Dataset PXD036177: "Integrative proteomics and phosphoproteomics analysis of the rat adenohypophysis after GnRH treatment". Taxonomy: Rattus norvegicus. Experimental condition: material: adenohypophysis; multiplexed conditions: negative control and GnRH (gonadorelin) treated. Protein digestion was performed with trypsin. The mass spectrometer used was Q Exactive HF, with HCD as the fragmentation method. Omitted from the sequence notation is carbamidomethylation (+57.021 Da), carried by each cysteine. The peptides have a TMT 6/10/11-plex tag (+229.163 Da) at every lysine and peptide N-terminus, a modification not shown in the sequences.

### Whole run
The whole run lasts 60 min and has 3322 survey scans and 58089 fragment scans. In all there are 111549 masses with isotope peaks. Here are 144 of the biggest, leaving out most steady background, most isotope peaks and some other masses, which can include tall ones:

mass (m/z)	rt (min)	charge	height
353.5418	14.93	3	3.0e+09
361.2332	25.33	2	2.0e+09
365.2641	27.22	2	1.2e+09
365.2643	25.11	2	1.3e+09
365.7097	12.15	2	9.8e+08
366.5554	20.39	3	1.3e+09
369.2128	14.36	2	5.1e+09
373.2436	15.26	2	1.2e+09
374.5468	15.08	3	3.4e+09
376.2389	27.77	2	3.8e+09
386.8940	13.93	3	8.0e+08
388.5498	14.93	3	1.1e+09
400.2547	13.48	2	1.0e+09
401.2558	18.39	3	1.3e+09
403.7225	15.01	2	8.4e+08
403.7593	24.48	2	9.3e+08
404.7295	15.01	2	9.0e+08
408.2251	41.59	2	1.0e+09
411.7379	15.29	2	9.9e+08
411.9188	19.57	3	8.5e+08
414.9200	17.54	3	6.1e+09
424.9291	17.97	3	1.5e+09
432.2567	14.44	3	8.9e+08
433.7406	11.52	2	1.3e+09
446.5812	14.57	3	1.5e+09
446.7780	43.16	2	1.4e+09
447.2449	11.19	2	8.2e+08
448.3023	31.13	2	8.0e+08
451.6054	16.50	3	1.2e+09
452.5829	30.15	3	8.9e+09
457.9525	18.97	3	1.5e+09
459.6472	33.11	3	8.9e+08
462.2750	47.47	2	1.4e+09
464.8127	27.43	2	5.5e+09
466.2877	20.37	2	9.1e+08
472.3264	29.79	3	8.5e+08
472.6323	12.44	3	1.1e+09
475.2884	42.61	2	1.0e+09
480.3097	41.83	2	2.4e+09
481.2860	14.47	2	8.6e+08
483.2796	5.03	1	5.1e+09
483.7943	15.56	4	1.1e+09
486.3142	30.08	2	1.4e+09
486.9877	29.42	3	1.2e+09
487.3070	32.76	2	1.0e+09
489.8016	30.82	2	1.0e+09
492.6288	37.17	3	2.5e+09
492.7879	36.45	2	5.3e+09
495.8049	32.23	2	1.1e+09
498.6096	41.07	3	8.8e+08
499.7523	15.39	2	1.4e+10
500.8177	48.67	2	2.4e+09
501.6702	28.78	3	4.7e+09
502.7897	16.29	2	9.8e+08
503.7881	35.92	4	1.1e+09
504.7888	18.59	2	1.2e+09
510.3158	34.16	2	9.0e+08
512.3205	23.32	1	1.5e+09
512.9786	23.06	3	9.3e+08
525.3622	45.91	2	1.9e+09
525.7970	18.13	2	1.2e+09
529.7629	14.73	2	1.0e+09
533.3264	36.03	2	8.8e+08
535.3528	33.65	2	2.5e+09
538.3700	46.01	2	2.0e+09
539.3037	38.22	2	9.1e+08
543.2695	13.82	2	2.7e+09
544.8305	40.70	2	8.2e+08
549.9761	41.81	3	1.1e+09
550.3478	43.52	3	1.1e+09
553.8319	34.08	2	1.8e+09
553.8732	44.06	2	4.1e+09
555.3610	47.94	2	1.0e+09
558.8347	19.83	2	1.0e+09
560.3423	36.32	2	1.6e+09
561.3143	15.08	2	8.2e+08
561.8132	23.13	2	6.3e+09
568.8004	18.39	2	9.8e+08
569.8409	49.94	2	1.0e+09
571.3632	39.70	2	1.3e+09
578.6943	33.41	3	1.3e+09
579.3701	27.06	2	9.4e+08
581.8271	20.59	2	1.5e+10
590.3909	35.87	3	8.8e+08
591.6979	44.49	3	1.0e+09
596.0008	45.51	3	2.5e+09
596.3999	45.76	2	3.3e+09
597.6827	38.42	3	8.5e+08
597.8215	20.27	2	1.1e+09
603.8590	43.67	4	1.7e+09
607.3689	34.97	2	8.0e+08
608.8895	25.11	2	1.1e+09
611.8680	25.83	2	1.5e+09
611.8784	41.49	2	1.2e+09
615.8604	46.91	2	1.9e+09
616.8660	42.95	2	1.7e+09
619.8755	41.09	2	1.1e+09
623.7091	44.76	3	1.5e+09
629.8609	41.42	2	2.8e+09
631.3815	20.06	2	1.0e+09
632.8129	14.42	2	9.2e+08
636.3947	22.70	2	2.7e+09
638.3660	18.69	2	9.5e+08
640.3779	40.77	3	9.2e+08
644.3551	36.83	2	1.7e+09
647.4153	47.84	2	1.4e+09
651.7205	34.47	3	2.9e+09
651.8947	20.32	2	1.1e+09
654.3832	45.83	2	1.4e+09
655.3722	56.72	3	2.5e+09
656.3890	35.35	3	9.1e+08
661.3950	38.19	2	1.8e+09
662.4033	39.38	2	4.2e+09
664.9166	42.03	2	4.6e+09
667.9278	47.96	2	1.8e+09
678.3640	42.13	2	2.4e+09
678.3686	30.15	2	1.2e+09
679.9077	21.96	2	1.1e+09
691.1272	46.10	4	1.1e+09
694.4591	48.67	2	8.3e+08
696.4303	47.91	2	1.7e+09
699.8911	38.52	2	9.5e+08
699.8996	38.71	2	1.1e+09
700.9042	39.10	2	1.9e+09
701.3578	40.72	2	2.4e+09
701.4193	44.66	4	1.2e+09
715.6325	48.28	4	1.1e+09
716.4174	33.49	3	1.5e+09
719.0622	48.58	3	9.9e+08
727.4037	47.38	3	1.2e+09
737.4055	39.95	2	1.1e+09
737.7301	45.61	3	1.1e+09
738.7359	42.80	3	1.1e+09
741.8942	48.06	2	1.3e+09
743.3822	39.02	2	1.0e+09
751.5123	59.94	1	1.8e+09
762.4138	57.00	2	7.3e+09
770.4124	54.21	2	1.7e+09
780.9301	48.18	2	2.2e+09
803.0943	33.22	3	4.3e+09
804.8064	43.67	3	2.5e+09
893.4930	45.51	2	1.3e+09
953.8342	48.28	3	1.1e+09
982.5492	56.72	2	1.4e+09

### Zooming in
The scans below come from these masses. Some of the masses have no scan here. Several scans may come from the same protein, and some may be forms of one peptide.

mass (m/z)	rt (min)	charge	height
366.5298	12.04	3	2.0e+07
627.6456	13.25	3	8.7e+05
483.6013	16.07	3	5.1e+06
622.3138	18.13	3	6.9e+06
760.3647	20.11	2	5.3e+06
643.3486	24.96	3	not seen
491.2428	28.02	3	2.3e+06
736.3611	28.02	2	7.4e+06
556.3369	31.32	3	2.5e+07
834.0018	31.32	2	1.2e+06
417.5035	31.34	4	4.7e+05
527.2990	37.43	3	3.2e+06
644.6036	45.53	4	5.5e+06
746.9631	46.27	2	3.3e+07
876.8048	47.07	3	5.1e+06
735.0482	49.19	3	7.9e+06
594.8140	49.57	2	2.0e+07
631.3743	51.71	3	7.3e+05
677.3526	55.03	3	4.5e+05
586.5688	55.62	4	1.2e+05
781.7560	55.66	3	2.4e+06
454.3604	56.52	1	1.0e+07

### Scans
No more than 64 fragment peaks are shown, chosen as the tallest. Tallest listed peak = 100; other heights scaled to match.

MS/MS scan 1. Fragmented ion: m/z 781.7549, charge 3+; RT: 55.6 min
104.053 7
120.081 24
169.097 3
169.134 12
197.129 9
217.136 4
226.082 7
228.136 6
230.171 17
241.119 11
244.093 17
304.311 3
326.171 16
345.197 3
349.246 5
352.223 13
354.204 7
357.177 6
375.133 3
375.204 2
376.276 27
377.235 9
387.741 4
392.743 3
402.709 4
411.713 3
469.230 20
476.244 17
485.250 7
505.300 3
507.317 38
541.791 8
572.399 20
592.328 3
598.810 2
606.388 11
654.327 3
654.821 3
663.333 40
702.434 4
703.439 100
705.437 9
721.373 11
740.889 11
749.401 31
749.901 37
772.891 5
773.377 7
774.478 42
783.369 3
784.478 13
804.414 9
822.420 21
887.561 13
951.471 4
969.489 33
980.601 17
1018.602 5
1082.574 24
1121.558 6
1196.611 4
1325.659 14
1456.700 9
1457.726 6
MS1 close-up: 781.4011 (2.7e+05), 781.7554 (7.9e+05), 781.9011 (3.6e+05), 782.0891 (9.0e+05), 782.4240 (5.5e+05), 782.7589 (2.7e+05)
Assignments:
m/z 376.276: y1
m/z 507.317: y2
m/z 606.388: y3
m/z 703.439: y4
m/z 352.223: y4++
m/z 774.478: y5
m/z 387.741: y5++
m/z 887.561: y6
m/z 1018.602: y7
m/z 505.300: b3
m/z 592.328: b4
m/z 721.373: b5
m/z 822.420: b6
m/z 969.489: b7
m/z 1082.574: b8
m/z 1196.611: b9
m/z 1325.659: b10
m/z 1456.700: b11
m/z 804.414: b6-H2O
m/z 951.471: b7-H2O
m/z 169.097: int(AP)
m/z 169.134: int(PV-CO)
m/z 197.129: int(PV)
m/z 226.082: int(NE-H2O)
m/z 228.136: int(LN)
m/z 244.093: int(NE)
m/z 357.177: int(LNE)
m/z 375.133: int(NEM)
m/z 375.204: int(FLN)
m/z 104.053: imm. M
m/z 120.081: imm. F
m/z 230.171: whole tag
Potential peptides:
- AGFSETFLNEMIAPVMK (99%)
From: Prenylcysteine oxidase 1 (Pcyox1, Q99ML5)

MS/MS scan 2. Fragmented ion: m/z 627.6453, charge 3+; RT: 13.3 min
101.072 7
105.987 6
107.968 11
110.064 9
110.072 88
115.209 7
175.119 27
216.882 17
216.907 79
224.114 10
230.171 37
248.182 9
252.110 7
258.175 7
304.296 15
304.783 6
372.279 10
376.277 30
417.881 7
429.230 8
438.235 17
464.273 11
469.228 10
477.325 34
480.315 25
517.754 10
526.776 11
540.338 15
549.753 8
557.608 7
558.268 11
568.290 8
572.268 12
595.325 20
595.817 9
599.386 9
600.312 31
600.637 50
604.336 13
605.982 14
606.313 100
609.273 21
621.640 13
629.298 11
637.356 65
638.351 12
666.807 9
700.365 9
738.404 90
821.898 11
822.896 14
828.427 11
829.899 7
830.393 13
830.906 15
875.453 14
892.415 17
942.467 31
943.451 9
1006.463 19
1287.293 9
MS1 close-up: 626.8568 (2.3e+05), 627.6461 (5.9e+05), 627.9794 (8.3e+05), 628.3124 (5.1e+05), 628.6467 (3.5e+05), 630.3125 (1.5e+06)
Assignments:
m/z 376.277: y1
m/z 477.325: y2
m/z 637.356: y3
m/z 738.404: y4
m/z 875.453: y5
m/z 438.235: y5++
m/z 604.336: b3
m/z 892.415: b5
m/z 1006.463: b6
m/z 572.268: b7++
m/z 429.230: y5-H2O++
m/z 540.338: b3-CH4SO
m/z 700.365: b4-CH4SO
m/z 828.427: b5-CH4SO
m/z 942.467: b6-CH4SO
m/z 606.313: precursor-CH4SO+++
m/z 621.640: precursor-H2O+++
m/z 101.072: imm. Q
m/z 110.072: imm. H
m/z 230.171: whole tag
Potential peptides:
- M(ox)LNCQNHTCTK (99%)
From: Nuclear transcription factor, X-box binding-like 1 (Nfxl1, F1LNF3)

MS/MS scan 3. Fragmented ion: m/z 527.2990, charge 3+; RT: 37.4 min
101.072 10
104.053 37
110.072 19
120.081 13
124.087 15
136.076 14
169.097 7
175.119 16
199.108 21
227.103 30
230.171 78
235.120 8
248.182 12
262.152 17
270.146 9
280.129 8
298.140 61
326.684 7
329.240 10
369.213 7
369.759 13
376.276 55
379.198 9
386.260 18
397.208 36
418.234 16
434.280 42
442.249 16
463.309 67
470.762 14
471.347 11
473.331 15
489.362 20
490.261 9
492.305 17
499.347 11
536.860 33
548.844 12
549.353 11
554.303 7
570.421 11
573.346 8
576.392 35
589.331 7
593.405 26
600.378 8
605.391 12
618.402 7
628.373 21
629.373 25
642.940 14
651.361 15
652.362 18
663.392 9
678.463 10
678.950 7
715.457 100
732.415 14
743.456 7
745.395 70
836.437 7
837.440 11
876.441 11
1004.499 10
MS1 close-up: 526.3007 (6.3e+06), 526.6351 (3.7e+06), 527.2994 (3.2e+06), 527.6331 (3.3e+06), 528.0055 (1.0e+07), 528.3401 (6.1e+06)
Assignments:
m/z 376.276: y1
m/z 463.309: y2
m/z 576.392: y3
m/z 573.346: b3
m/z 745.395: b5
m/z 876.441: b6
m/z 1004.499: b7
m/z 101.072: imm. Q
m/z 104.053: imm. M
m/z 230.171: whole tag
Potential peptides:
- ELTGDMQLSK (99%)
From: Activating signal cointegrator 1 complex subunit 3 (Ascc3, F1LPQ2)
Apparently also in the isolation window: MGPLINAPHLER/3 at m/z 526.30, with y1 175.119, b2 418.234, y4 554.303, b4 628.373, y5 651.361, y7 836.437

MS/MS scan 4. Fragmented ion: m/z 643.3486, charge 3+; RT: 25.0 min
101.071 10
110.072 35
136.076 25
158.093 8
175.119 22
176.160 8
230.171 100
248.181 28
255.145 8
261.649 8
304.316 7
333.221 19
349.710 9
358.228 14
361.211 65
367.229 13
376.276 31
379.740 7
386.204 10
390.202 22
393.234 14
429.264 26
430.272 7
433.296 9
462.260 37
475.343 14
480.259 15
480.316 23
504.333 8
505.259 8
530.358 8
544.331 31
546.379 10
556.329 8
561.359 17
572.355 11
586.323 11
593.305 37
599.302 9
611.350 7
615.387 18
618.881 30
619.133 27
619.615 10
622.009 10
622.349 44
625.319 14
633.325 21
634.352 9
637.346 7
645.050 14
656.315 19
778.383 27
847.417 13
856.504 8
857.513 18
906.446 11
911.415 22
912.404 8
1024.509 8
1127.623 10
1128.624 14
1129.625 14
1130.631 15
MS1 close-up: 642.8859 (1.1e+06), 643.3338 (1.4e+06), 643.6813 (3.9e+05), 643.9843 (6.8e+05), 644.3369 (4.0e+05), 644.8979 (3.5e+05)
Assignments:
m/z 376.276: y1
m/z 475.343: y2
m/z 546.379: y3
m/z 633.325: b3
m/z 656.315: b9++
m/z 778.383: b4-H2O
m/z 637.346: precursor-H2O+++
m/z 136.076: imm. Y
m/z 230.171: whole tag
Potential peptides:
- RCSYIAESDAAVK (90%)
From: Amyloid protein-binding protein 2 (Appbp2, A5HK05)

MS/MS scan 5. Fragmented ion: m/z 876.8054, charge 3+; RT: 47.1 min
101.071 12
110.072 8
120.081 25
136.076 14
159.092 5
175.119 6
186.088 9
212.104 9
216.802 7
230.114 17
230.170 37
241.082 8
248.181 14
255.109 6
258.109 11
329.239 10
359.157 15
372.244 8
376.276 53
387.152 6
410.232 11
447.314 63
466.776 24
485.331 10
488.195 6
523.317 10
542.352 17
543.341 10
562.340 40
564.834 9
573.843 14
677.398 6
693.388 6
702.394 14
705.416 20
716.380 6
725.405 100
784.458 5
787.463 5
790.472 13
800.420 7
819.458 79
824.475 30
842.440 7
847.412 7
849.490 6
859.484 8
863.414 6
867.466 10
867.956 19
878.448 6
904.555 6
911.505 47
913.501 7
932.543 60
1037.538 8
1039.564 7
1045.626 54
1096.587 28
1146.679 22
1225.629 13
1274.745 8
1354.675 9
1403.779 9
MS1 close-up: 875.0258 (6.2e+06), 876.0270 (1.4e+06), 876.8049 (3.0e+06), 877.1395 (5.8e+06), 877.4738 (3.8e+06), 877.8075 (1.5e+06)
Assignments:
m/z 376.276: y1
m/z 447.314: y2
m/z 562.340: y3
m/z 725.405: y4
m/z 824.475: y5
m/z 911.505: y6
m/z 1039.564: y7
m/z 1096.587: y8
m/z 1225.629: y9
m/z 1354.675: y10
m/z 372.244: b2
m/z 485.331: b3
m/z 542.352: b4
m/z 705.416: b5
m/z 819.458: b6
m/z 932.543: b7
m/z 1045.626: b8
m/z 1146.679: b9
m/z 1274.745: b10
m/z 1403.779: b11
m/z 186.088: int(GQ)
m/z 212.104: int(TQ-H2O)
m/z 230.114: int(TQ)
m/z 258.109: int(QE)
m/z 359.157: int(TQE)
m/z 387.152: int(QEE)
m/z 101.071: imm. Q
m/z 136.076: imm. Y
m/z 230.170: whole tag
Potential peptides:
- AALGYNILTQEEGQSVYDAK (99%)
From: Complement C8 alpha chain (C8a, D3ZWD6)

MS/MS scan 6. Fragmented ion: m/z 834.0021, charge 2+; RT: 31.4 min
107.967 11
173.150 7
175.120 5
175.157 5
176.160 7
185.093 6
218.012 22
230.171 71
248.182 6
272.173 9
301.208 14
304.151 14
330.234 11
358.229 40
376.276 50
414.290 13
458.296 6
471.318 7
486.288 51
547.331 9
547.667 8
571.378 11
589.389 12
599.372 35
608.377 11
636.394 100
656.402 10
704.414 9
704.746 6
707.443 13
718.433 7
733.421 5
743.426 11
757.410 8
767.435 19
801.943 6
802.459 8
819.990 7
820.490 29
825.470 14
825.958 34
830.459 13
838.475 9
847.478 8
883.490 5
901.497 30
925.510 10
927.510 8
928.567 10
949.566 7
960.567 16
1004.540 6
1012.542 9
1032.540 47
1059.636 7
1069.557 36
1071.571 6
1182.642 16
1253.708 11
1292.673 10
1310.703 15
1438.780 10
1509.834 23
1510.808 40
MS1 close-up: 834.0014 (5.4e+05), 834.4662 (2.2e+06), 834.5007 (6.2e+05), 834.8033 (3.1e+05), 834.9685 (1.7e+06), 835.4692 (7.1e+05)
Assignments:
m/z 376.276: y1
m/z 589.389: y4
m/z 718.433: y5
m/z 847.478: y6
m/z 960.567: y7
m/z 1059.636: y8
m/z 1253.708: y10
m/z 301.208: b1
m/z 414.290: b2
m/z 471.318: b3
m/z 608.377: b4
m/z 707.443: b5
m/z 949.566: b7
m/z 571.378: y4-H2O
m/z 830.459: y6-NH3
m/z 825.470: precursor-NH3++
m/z 230.171: whole tag
Potential peptides:
- AIGHVIEEGGVK (99%)
From: Neuronal-specific septin-3 (Septin3, Q9WU34)
Apparently also in the isolation window: QQIGSSAMPYK/2 at m/z 834.47, with b2 486.288, b3 599.372, y3 636.394, b5 743.426, y4 767.435, y5 838.475, b7 901.497, y6 925.510, y7 1012.542, b8 1032.540, y8 1069.557, y9 1182.642, y10 1310.703

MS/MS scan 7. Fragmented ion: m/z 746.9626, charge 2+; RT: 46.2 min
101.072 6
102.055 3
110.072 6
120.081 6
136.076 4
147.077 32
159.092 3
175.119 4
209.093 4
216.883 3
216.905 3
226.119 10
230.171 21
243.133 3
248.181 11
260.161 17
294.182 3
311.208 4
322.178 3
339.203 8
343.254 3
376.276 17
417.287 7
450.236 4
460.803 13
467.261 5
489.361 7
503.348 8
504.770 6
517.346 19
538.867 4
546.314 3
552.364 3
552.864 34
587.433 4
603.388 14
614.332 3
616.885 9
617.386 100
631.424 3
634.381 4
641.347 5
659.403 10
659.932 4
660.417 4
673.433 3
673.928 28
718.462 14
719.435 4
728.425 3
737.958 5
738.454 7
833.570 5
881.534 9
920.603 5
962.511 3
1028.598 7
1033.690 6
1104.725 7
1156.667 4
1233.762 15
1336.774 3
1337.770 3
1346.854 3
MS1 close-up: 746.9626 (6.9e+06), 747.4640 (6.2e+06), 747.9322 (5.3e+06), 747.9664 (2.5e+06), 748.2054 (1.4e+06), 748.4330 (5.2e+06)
Assignments:
m/z 147.077: y1
m/z 260.161: y2
m/z 587.433: b1
m/z 833.570: b3
m/z 920.603: b4
m/z 460.803: b4++
m/z 1033.690: b5
m/z 517.346: b5++
m/z 1104.725: b6
m/z 552.864: b6++
m/z 1233.762: b7
m/z 617.386: b7++
m/z 1346.854: b8
m/z 673.928: b8++
m/z 243.133: y2-NH3
m/z 737.958: precursor-H2O++
m/z 738.454: precursor-NH3++
m/z 101.072: imm. Q
m/z 102.055: imm. E
m/z 120.081: imm. F
m/z 230.171: whole tag
Potential peptides:
- KFVSLAELQ (99%)
From: Epoxide hydrolase 1 (Ephx1, P07687)

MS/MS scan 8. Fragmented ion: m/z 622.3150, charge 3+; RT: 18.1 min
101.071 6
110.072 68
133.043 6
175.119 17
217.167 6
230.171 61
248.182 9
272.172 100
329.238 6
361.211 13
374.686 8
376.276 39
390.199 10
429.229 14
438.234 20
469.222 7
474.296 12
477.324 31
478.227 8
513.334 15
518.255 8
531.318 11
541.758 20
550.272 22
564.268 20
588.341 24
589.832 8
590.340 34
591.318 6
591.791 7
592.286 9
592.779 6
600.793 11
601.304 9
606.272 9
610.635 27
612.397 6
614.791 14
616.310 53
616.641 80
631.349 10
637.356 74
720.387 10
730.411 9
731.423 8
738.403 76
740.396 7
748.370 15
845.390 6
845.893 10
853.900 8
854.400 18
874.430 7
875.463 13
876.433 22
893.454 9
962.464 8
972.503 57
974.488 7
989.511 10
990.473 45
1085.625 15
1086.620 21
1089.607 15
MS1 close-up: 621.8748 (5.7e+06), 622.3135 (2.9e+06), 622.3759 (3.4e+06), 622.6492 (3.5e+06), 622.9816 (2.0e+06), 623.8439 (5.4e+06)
Compared with scan 2, the neutral mass is about 15.99 Da lighter. The peaks in common include that scan's y1, y2, y3, y4, y5 and y5++. Moved by the same mass, divided by the ion's charge: that scan's b3 to 588.341, b5 to 876.433, b6 to 990.473, b7++ to 564.268.
Assignments:
m/z 376.276: y1
m/z 477.324: y2
m/z 637.356: y3
m/z 738.403: y4
m/z 875.463: y5
m/z 438.234: y5++
m/z 989.511: y6
m/z 361.211: b1
m/z 474.296: b2
m/z 588.341: b3
m/z 748.370: b4
m/z 876.433: b5
m/z 990.473: b6
m/z 564.268: b7++
m/z 614.791: b8++
m/z 720.387: y4-H2O
m/z 429.229: y5-H2O++
m/z 616.310: precursor-H2O+++
m/z 616.641: precursor-NH3+++
m/z 101.071: imm. Q
m/z 110.072: imm. H
m/z 133.043: imm. C(cam)
m/z 230.171: whole tag
Potential peptides:
- MLNCQNHTCTK (99%)
From: Nuclear transcription factor, X-box binding-like 1 (Nfxl1, F1LNF3)

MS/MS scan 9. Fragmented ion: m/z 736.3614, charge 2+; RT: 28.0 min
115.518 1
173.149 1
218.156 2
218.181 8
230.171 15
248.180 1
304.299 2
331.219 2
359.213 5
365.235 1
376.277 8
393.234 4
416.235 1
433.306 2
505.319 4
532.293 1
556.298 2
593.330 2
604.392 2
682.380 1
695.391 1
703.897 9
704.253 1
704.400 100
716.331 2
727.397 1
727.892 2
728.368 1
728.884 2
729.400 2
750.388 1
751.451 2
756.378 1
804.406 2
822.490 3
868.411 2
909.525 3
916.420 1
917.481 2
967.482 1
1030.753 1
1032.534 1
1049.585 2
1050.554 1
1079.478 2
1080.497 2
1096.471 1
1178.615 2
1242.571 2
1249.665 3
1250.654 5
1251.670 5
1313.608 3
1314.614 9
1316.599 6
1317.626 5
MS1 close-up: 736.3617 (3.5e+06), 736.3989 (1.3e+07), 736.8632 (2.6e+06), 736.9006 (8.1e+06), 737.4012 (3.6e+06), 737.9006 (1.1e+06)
Assignments:
m/z 376.277: y1
m/z 593.330: y3
m/z 916.420: y5
m/z 1079.478: y6
m/z 393.234: b1
m/z 556.298: b2
m/z 716.331: b3
m/z 365.235: a1
m/z 230.171: whole tag
Potential peptides:
- YYCYCGK (90%)
From: Nuclear transcription factor, X-box binding-like 1 (Nfxl1, F1LNF3)

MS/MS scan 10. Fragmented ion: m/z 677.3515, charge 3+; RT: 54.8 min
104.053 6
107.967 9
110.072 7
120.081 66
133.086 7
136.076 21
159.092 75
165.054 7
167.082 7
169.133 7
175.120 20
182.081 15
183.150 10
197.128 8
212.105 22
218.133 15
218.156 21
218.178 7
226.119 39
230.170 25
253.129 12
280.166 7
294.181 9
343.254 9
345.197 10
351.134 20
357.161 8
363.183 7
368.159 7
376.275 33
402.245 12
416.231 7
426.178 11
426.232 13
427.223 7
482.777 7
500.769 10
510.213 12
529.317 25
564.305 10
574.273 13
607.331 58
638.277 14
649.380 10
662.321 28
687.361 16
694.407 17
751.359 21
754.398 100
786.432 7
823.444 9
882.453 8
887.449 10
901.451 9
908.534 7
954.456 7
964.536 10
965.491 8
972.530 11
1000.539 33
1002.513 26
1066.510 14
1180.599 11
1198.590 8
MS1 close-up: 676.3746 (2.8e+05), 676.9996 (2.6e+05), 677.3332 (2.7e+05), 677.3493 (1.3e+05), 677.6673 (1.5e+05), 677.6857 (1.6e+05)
Assignments:
m/z 175.120: y1
m/z 363.183: y3
m/z 510.213: y4
m/z 638.277: y5
m/z 751.359: y6
m/z 1066.510: y9
m/z 607.331: b3
m/z 754.398: b4
m/z 964.536: b6
m/z 1180.599: b8
m/z 687.361: y6-CH4SO
m/z 786.432: y7-CH4SO
m/z 1002.513: y9-CH4SO
m/z 104.053: imm. M
m/z 120.081: imm. F
m/z 136.076: imm. Y
m/z 230.170: whole tag
Potential peptides:
- YVDFPITDVLQM(ox)MGR (90%)
- YVDFPITDVLQMM(ox)GR (10%)
From: Activating signal cointegrator 1 complex subunit 3 (Ascc3, F1LPQ2)

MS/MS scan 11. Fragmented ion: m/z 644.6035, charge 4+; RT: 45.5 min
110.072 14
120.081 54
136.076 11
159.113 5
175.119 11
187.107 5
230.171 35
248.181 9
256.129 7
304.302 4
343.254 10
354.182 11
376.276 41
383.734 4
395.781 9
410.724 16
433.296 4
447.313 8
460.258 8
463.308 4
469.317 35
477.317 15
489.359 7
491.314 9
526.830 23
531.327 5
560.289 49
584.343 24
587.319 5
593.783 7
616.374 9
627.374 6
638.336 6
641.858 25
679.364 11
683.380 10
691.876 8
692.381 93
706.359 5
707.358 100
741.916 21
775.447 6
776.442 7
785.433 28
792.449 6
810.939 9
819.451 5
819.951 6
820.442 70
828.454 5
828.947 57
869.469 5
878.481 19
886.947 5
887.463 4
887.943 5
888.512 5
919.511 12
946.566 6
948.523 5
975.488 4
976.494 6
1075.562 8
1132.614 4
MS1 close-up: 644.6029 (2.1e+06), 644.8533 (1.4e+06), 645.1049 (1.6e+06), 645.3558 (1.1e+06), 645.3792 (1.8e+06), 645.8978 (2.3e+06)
Assignments:
m/z 376.276: y1
m/z 395.781: y3++
m/z 469.317: y4++
m/z 526.830: y5++
m/z 584.343: y6++
m/z 641.858: y7++
m/z 692.381: y8++
m/z 741.916: y9++
m/z 785.433: y10++
m/z 828.947: y11++
m/z 878.481: y12++
m/z 560.289: b3
m/z 707.358: b4
m/z 820.442: b5
m/z 919.511: b6
m/z 683.380: y8-H2O++
m/z 869.469: y12-H2O++
m/z 1075.562: b8-H2O
m/z 679.364: a4
m/z 792.449: a5
m/z 159.113: int(VS-CO)
m/z 187.107: int(VS)
m/z 120.081: imm. F
m/z 230.171: whole tag
Potential peptides:
- DSQFLVSSVTDDDFGKK (99%)
From: Nuclear transcription factor, X-box binding-like 1 (Nfxl1, F1LNF3)

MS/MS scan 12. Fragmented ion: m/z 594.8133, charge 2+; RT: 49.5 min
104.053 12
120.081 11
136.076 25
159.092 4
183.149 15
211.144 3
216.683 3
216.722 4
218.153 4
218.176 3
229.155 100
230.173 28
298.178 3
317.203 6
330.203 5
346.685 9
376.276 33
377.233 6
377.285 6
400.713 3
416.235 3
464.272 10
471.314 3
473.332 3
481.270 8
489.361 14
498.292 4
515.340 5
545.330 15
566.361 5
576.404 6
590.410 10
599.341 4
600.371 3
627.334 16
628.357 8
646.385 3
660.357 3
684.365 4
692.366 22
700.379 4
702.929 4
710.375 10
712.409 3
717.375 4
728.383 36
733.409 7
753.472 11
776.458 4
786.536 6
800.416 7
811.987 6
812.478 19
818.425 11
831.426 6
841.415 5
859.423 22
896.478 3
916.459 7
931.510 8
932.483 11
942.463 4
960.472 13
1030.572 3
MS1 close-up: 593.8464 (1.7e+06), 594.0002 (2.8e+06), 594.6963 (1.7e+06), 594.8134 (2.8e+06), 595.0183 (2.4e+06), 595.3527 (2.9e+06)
Assignments:
m/z 229.155: y2
m/z 330.203: y3
m/z 317.203: b1
m/z 464.272: b2
m/z 627.334: b3
m/z 728.383: b4
m/z 859.423: b5
m/z 960.472: b6
m/z 211.144: y2-H2O
m/z 710.375: b4-H2O
m/z 841.415: b5-H2O
m/z 942.463: b6-H2O
m/z 599.341: a3
m/z 831.426: a5
m/z 932.483: a6
m/z 104.053: imm. M
m/z 120.081: imm. F
m/z 136.076: imm. Y
m/z 230.173: whole tag
Potential peptides:
- SFYTMTPL (99%)
From: Epoxide hydrolase 1 (Ephx1, P07687)

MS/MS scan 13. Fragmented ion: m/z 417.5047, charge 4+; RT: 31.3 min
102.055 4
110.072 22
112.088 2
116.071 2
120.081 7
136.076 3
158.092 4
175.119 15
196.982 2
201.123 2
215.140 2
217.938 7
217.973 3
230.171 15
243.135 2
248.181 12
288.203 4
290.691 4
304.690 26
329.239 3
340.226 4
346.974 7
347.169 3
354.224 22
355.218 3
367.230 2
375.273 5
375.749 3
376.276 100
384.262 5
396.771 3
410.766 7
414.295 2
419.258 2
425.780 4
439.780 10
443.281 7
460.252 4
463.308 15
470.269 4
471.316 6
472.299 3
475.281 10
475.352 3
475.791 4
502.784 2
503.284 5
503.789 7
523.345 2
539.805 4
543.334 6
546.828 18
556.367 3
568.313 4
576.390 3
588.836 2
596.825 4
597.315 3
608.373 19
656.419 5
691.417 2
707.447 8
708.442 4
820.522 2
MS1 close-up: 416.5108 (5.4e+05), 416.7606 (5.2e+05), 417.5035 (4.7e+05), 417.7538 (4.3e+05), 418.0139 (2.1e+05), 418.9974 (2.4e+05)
Same neutral mass as scan 6, in a different charge state and at about the same time. Shared peaks include that scan's b2, b3, b4, b5 and y1.
Assignments:
m/z 376.276: y1
m/z 475.352: y2
m/z 414.295: b2
m/z 471.316: b3
m/z 608.373: b4
m/z 304.690: b4++
m/z 707.447: b5
m/z 354.224: b5++
m/z 820.522: b6
m/z 410.766: b6++
m/z 475.281: b7++
m/z 539.805: b8++
m/z 568.313: b9++
m/z 596.825: b10++
m/z 215.140: int(IE-CO)
m/z 243.135: int(IE)
m/z 102.055: imm. E
m/z 110.072: imm. H
m/z 230.171: whole tag
Potential peptides:
- AIGHVIEEGGVK (99%)
From: Neuronal-specific septin-3 (Septin3, Q9WU34)
Apparently also in the isolation window: EIAIHIGDR/3 at m/z 418.25, with y1 175.119, y3 347.169, y4 460.252, b2 472.299, b3 543.334, y5 597.315, b4 656.419

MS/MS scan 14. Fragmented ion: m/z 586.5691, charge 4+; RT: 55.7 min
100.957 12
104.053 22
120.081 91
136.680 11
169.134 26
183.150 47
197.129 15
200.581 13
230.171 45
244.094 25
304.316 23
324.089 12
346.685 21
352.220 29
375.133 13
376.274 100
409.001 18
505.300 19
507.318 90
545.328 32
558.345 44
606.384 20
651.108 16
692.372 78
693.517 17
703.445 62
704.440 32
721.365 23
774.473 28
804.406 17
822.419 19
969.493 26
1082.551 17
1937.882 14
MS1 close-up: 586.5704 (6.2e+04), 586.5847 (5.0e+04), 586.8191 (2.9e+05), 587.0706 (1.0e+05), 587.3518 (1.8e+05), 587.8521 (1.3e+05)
The same neutral mass as scan 1, in a different charge state and at about the same time. Recurring here: scan 1's b7, b8, y1, y2, y3, y4, y4++ and y5.
Assignments:
m/z 376.274: y1
m/z 507.318: y2
m/z 606.384: y3
m/z 703.445: y4
m/z 352.220: y4++
m/z 774.473: y5
m/z 505.300: b3
m/z 721.365: b5
m/z 822.419: b6
m/z 969.493: b7
m/z 1082.551: b8
m/z 804.406: b6-H2O
m/z 169.134: int(PV-CO)
m/z 197.129: int(PV)
m/z 244.094: int(NE)
m/z 375.133: int(NEM)
m/z 104.053: imm. M
m/z 120.081: imm. F
m/z 230.171: whole tag
Potential peptides:
- AGFSETFLNEMIAPVMK (99%)
From: Prenylcysteine oxidase 1 (Pcyox1, Q99ML5)

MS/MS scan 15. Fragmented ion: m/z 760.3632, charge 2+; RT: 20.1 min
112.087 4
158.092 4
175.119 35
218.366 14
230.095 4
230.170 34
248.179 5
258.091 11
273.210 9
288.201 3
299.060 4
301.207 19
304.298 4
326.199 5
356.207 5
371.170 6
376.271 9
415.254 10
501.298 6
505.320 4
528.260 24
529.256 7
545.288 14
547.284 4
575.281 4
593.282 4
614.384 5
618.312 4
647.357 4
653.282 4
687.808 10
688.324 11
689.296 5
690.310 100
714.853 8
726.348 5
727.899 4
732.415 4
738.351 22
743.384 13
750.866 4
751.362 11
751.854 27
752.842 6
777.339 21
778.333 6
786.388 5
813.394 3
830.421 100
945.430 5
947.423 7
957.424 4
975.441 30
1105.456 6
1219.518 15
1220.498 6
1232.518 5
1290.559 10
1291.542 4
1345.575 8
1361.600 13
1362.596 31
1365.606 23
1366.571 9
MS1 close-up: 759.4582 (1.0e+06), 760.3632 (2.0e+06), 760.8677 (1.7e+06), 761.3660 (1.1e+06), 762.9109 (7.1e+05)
Assignments:
m/z 175.119: y1
m/z 288.201: y2
m/z 545.288: y4
m/z 743.384: y6
m/z 830.421: y7
m/z 945.430: y8
m/z 1105.456: y9
m/z 1219.518: y10
m/z 301.207: b1
m/z 415.254: b2
m/z 575.281: b3
m/z 690.310: b4
m/z 777.339: b5
m/z 975.441: b7
m/z 1232.518: b9
m/z 158.092: y1-NH3
m/z 528.260: y4-NH3
m/z 726.348: y6-NH3
m/z 813.394: y7-NH3
m/z 957.424: b7-H2O
m/z 273.210: a1
m/z 547.284: a3
m/z 751.362: precursor-H2O++
m/z 751.854: precursor-NH3++
m/z 230.095: int(PC-CO)
m/z 258.091: int(PC)
m/z 112.087: imm. R-NH3
m/z 230.170: whole tag
Potential peptides:
- ANCDSPTPCLR (99%)
From: Complement C8 alpha chain (C8a, D3ZWD6)

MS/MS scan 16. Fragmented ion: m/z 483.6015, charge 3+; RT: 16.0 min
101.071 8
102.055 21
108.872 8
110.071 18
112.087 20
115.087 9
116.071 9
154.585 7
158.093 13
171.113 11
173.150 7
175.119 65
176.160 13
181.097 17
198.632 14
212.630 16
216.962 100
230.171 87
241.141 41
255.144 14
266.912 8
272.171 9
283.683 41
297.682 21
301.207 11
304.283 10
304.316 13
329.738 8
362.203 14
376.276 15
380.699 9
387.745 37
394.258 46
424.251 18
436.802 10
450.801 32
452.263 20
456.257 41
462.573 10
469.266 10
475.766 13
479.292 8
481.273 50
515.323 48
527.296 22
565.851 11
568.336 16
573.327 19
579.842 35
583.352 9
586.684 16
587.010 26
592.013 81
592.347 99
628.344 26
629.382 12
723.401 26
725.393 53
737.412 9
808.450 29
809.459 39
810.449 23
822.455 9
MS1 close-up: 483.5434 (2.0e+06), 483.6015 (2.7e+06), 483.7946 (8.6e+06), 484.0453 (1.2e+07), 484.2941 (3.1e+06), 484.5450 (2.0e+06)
Assignments:
m/z 175.119: y1
m/z 272.171: y2
m/z 456.257: y4
m/z 527.296: y5
m/z 628.344: y6
m/z 725.393: y7
m/z 424.251: b2
m/z 212.630: b2++
m/z 481.273: b3
m/z 241.141: b3++
m/z 297.682: b4++
m/z 723.401: b5
m/z 362.203: b5++
m/z 158.093: y1-NH3
m/z 255.144: y2-NH3
m/z 102.055: imm. E
m/z 110.071: imm. H
m/z 112.087: imm. R-NH3
m/z 230.171: whole tag
Potential peptides:
- GHGLEPTAPSPR via the M+1 peak (99%)
From: Proline rich 12 (Prr12, A0A0G2K5M6)

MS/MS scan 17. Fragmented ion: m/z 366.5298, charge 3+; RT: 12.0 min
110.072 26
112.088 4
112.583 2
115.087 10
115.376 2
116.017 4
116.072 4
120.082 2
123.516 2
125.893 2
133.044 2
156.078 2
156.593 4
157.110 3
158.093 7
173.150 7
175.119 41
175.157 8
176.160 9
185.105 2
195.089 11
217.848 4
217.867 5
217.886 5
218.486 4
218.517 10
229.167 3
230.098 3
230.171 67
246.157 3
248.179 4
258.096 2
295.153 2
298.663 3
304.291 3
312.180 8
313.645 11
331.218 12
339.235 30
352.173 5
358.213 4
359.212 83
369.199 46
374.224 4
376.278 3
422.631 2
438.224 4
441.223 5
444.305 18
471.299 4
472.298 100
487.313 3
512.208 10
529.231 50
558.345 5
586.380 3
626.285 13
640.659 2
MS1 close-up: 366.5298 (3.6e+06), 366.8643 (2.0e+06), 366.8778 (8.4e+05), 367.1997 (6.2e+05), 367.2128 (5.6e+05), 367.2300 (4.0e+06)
Assignments:
m/z 175.119: y1
m/z 312.180: y2
m/z 156.593: y2++
m/z 369.199: y3
m/z 185.105: y3++
m/z 529.231: y4
m/z 626.285: y5
m/z 313.645: y5++
m/z 359.212: b1
m/z 472.298: b2
m/z 157.110: y1-H2O
m/z 158.093: y1-NH3
m/z 295.153: y2-NH3
m/z 352.173: y3-NH3
m/z 512.208: y4-NH3
m/z 331.218: a1
m/z 444.305: a2
m/z 195.089: int(GH)
m/z 110.072: imm. H
m/z 112.088: imm. R-NH3
m/z 133.044: imm. C(cam)
m/z 230.171: whole tag
Potential peptides:
- ELPCGHR (99%)
From: Nuclear transcription factor, X-box binding-like 1 (Nfxl1, F1LNF3)

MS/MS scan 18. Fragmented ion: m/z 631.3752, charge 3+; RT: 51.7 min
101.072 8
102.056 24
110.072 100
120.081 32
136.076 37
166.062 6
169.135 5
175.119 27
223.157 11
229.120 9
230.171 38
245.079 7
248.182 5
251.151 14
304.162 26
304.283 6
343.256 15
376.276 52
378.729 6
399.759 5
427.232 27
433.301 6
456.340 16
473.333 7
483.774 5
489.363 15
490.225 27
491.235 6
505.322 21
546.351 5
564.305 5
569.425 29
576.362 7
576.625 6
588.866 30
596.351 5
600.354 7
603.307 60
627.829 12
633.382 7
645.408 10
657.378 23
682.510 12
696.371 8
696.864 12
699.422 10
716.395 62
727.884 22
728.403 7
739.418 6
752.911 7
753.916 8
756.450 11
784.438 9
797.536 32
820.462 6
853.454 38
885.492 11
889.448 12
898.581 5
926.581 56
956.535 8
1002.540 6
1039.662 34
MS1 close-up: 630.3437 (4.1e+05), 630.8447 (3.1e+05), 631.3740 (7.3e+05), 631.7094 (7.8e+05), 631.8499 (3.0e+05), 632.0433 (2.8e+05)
Assignments:
m/z 175.119: y1
m/z 304.162: y2
m/z 490.225: y4
m/z 603.307: y5
m/z 716.395: y6
m/z 853.454: y7
m/z 427.232: y7++
m/z 483.774: y8++
m/z 343.256: b1
m/z 456.340: b2
m/z 569.425: b3
m/z 682.510: b4
m/z 797.536: b5
m/z 926.581: b6
m/z 1039.662: b7
m/z 588.866: b8++
m/z 645.408: b9++
m/z 898.581: a6
m/z 223.157: int(IH-CO)
m/z 229.120: int(ID)
m/z 245.079: int(DE)
m/z 251.151: int(IH)
m/z 102.056: imm. E
m/z 110.072: imm. H
m/z 230.171: whole tag
Potential peptides:
- ILIIDEIHLLGEER (99%)
From: Activating signal cointegrator 1 complex subunit 3 (Ascc3, F1LPQ2)

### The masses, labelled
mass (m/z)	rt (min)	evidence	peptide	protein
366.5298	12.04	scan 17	ELPCGHR	Nfxl1
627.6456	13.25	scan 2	M(ox)LNCQNHTCTK	Nfxl1
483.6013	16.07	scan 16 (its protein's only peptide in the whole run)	GHGLEPTAPSPR via the M+1 peak	Prr12 (rests on one peptide)
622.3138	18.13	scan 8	MLNCQNHTCTK	Nfxl1
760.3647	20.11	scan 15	ANCDSPTPCLR	C8a
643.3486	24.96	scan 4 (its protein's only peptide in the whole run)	RCSYIAESDAAVK	Appbp2 (rests on one peptide)
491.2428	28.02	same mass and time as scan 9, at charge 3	YYCYCGK	Nfxl1
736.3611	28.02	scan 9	YYCYCGK	Nfxl1
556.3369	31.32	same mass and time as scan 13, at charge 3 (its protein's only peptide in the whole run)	AIGHVIEEGGVK	Septin3 (rests on one peptide)
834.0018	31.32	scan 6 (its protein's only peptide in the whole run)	AIGHVIEEGGVK	Septin3 (rests on one peptide)
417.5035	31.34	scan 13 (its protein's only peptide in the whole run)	AIGHVIEEGGVK	Septin3 (rests on one peptide)
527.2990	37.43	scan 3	ELTGDMQLSK	Ascc3
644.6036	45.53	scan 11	DSQFLVSSVTDDDFGKK	Nfxl1
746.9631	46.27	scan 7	KFVSLAELQ	Ephx1
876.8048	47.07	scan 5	AALGYNILTQEEGQSVYDAK	C8a
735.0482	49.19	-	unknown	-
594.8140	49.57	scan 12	SFYTMTPL	Ephx1
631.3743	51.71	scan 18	ILIIDEIHLLGEER	Ascc3
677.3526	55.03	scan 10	YVDFPITDVLQM(ox)MGR (site uncertain)	Ascc3
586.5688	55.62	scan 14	AGFSETFLNEMIAPVMK	Pcyox1
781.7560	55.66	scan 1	AGFSETFLNEMIAPVMK	Pcyox1
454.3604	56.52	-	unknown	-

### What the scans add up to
- Scans 2, 8, 9, 11 and 17: 4 peptides of Nuclear transcription factor, X-box binding-like 1 (Nfxl1, F1LNF3). These scans cover residues 202-218, 240-246, 675-685 and 826-832 of its 965 residues.
- Scans 3, 10 and 18: 3 peptides of Activating signal cointegrator 1 complex subunit 3 (Ascc3, F1LPQ2). These scans cover residues 564-573, 1450-1463 and 1675-1689 of its 2197 residues.
- Scans 5 and 15: 2 peptides of Complement C8 alpha chain (C8a, D3ZWD6). These scans cover residues 82-92 and 152-171 of its 587 residues.
- Scans 7 and 12: 2 peptides of Epoxide hydrolase 1 (Ephx1, P07687). These scans cover residues 256-263 and 447-455 of its 455 residues.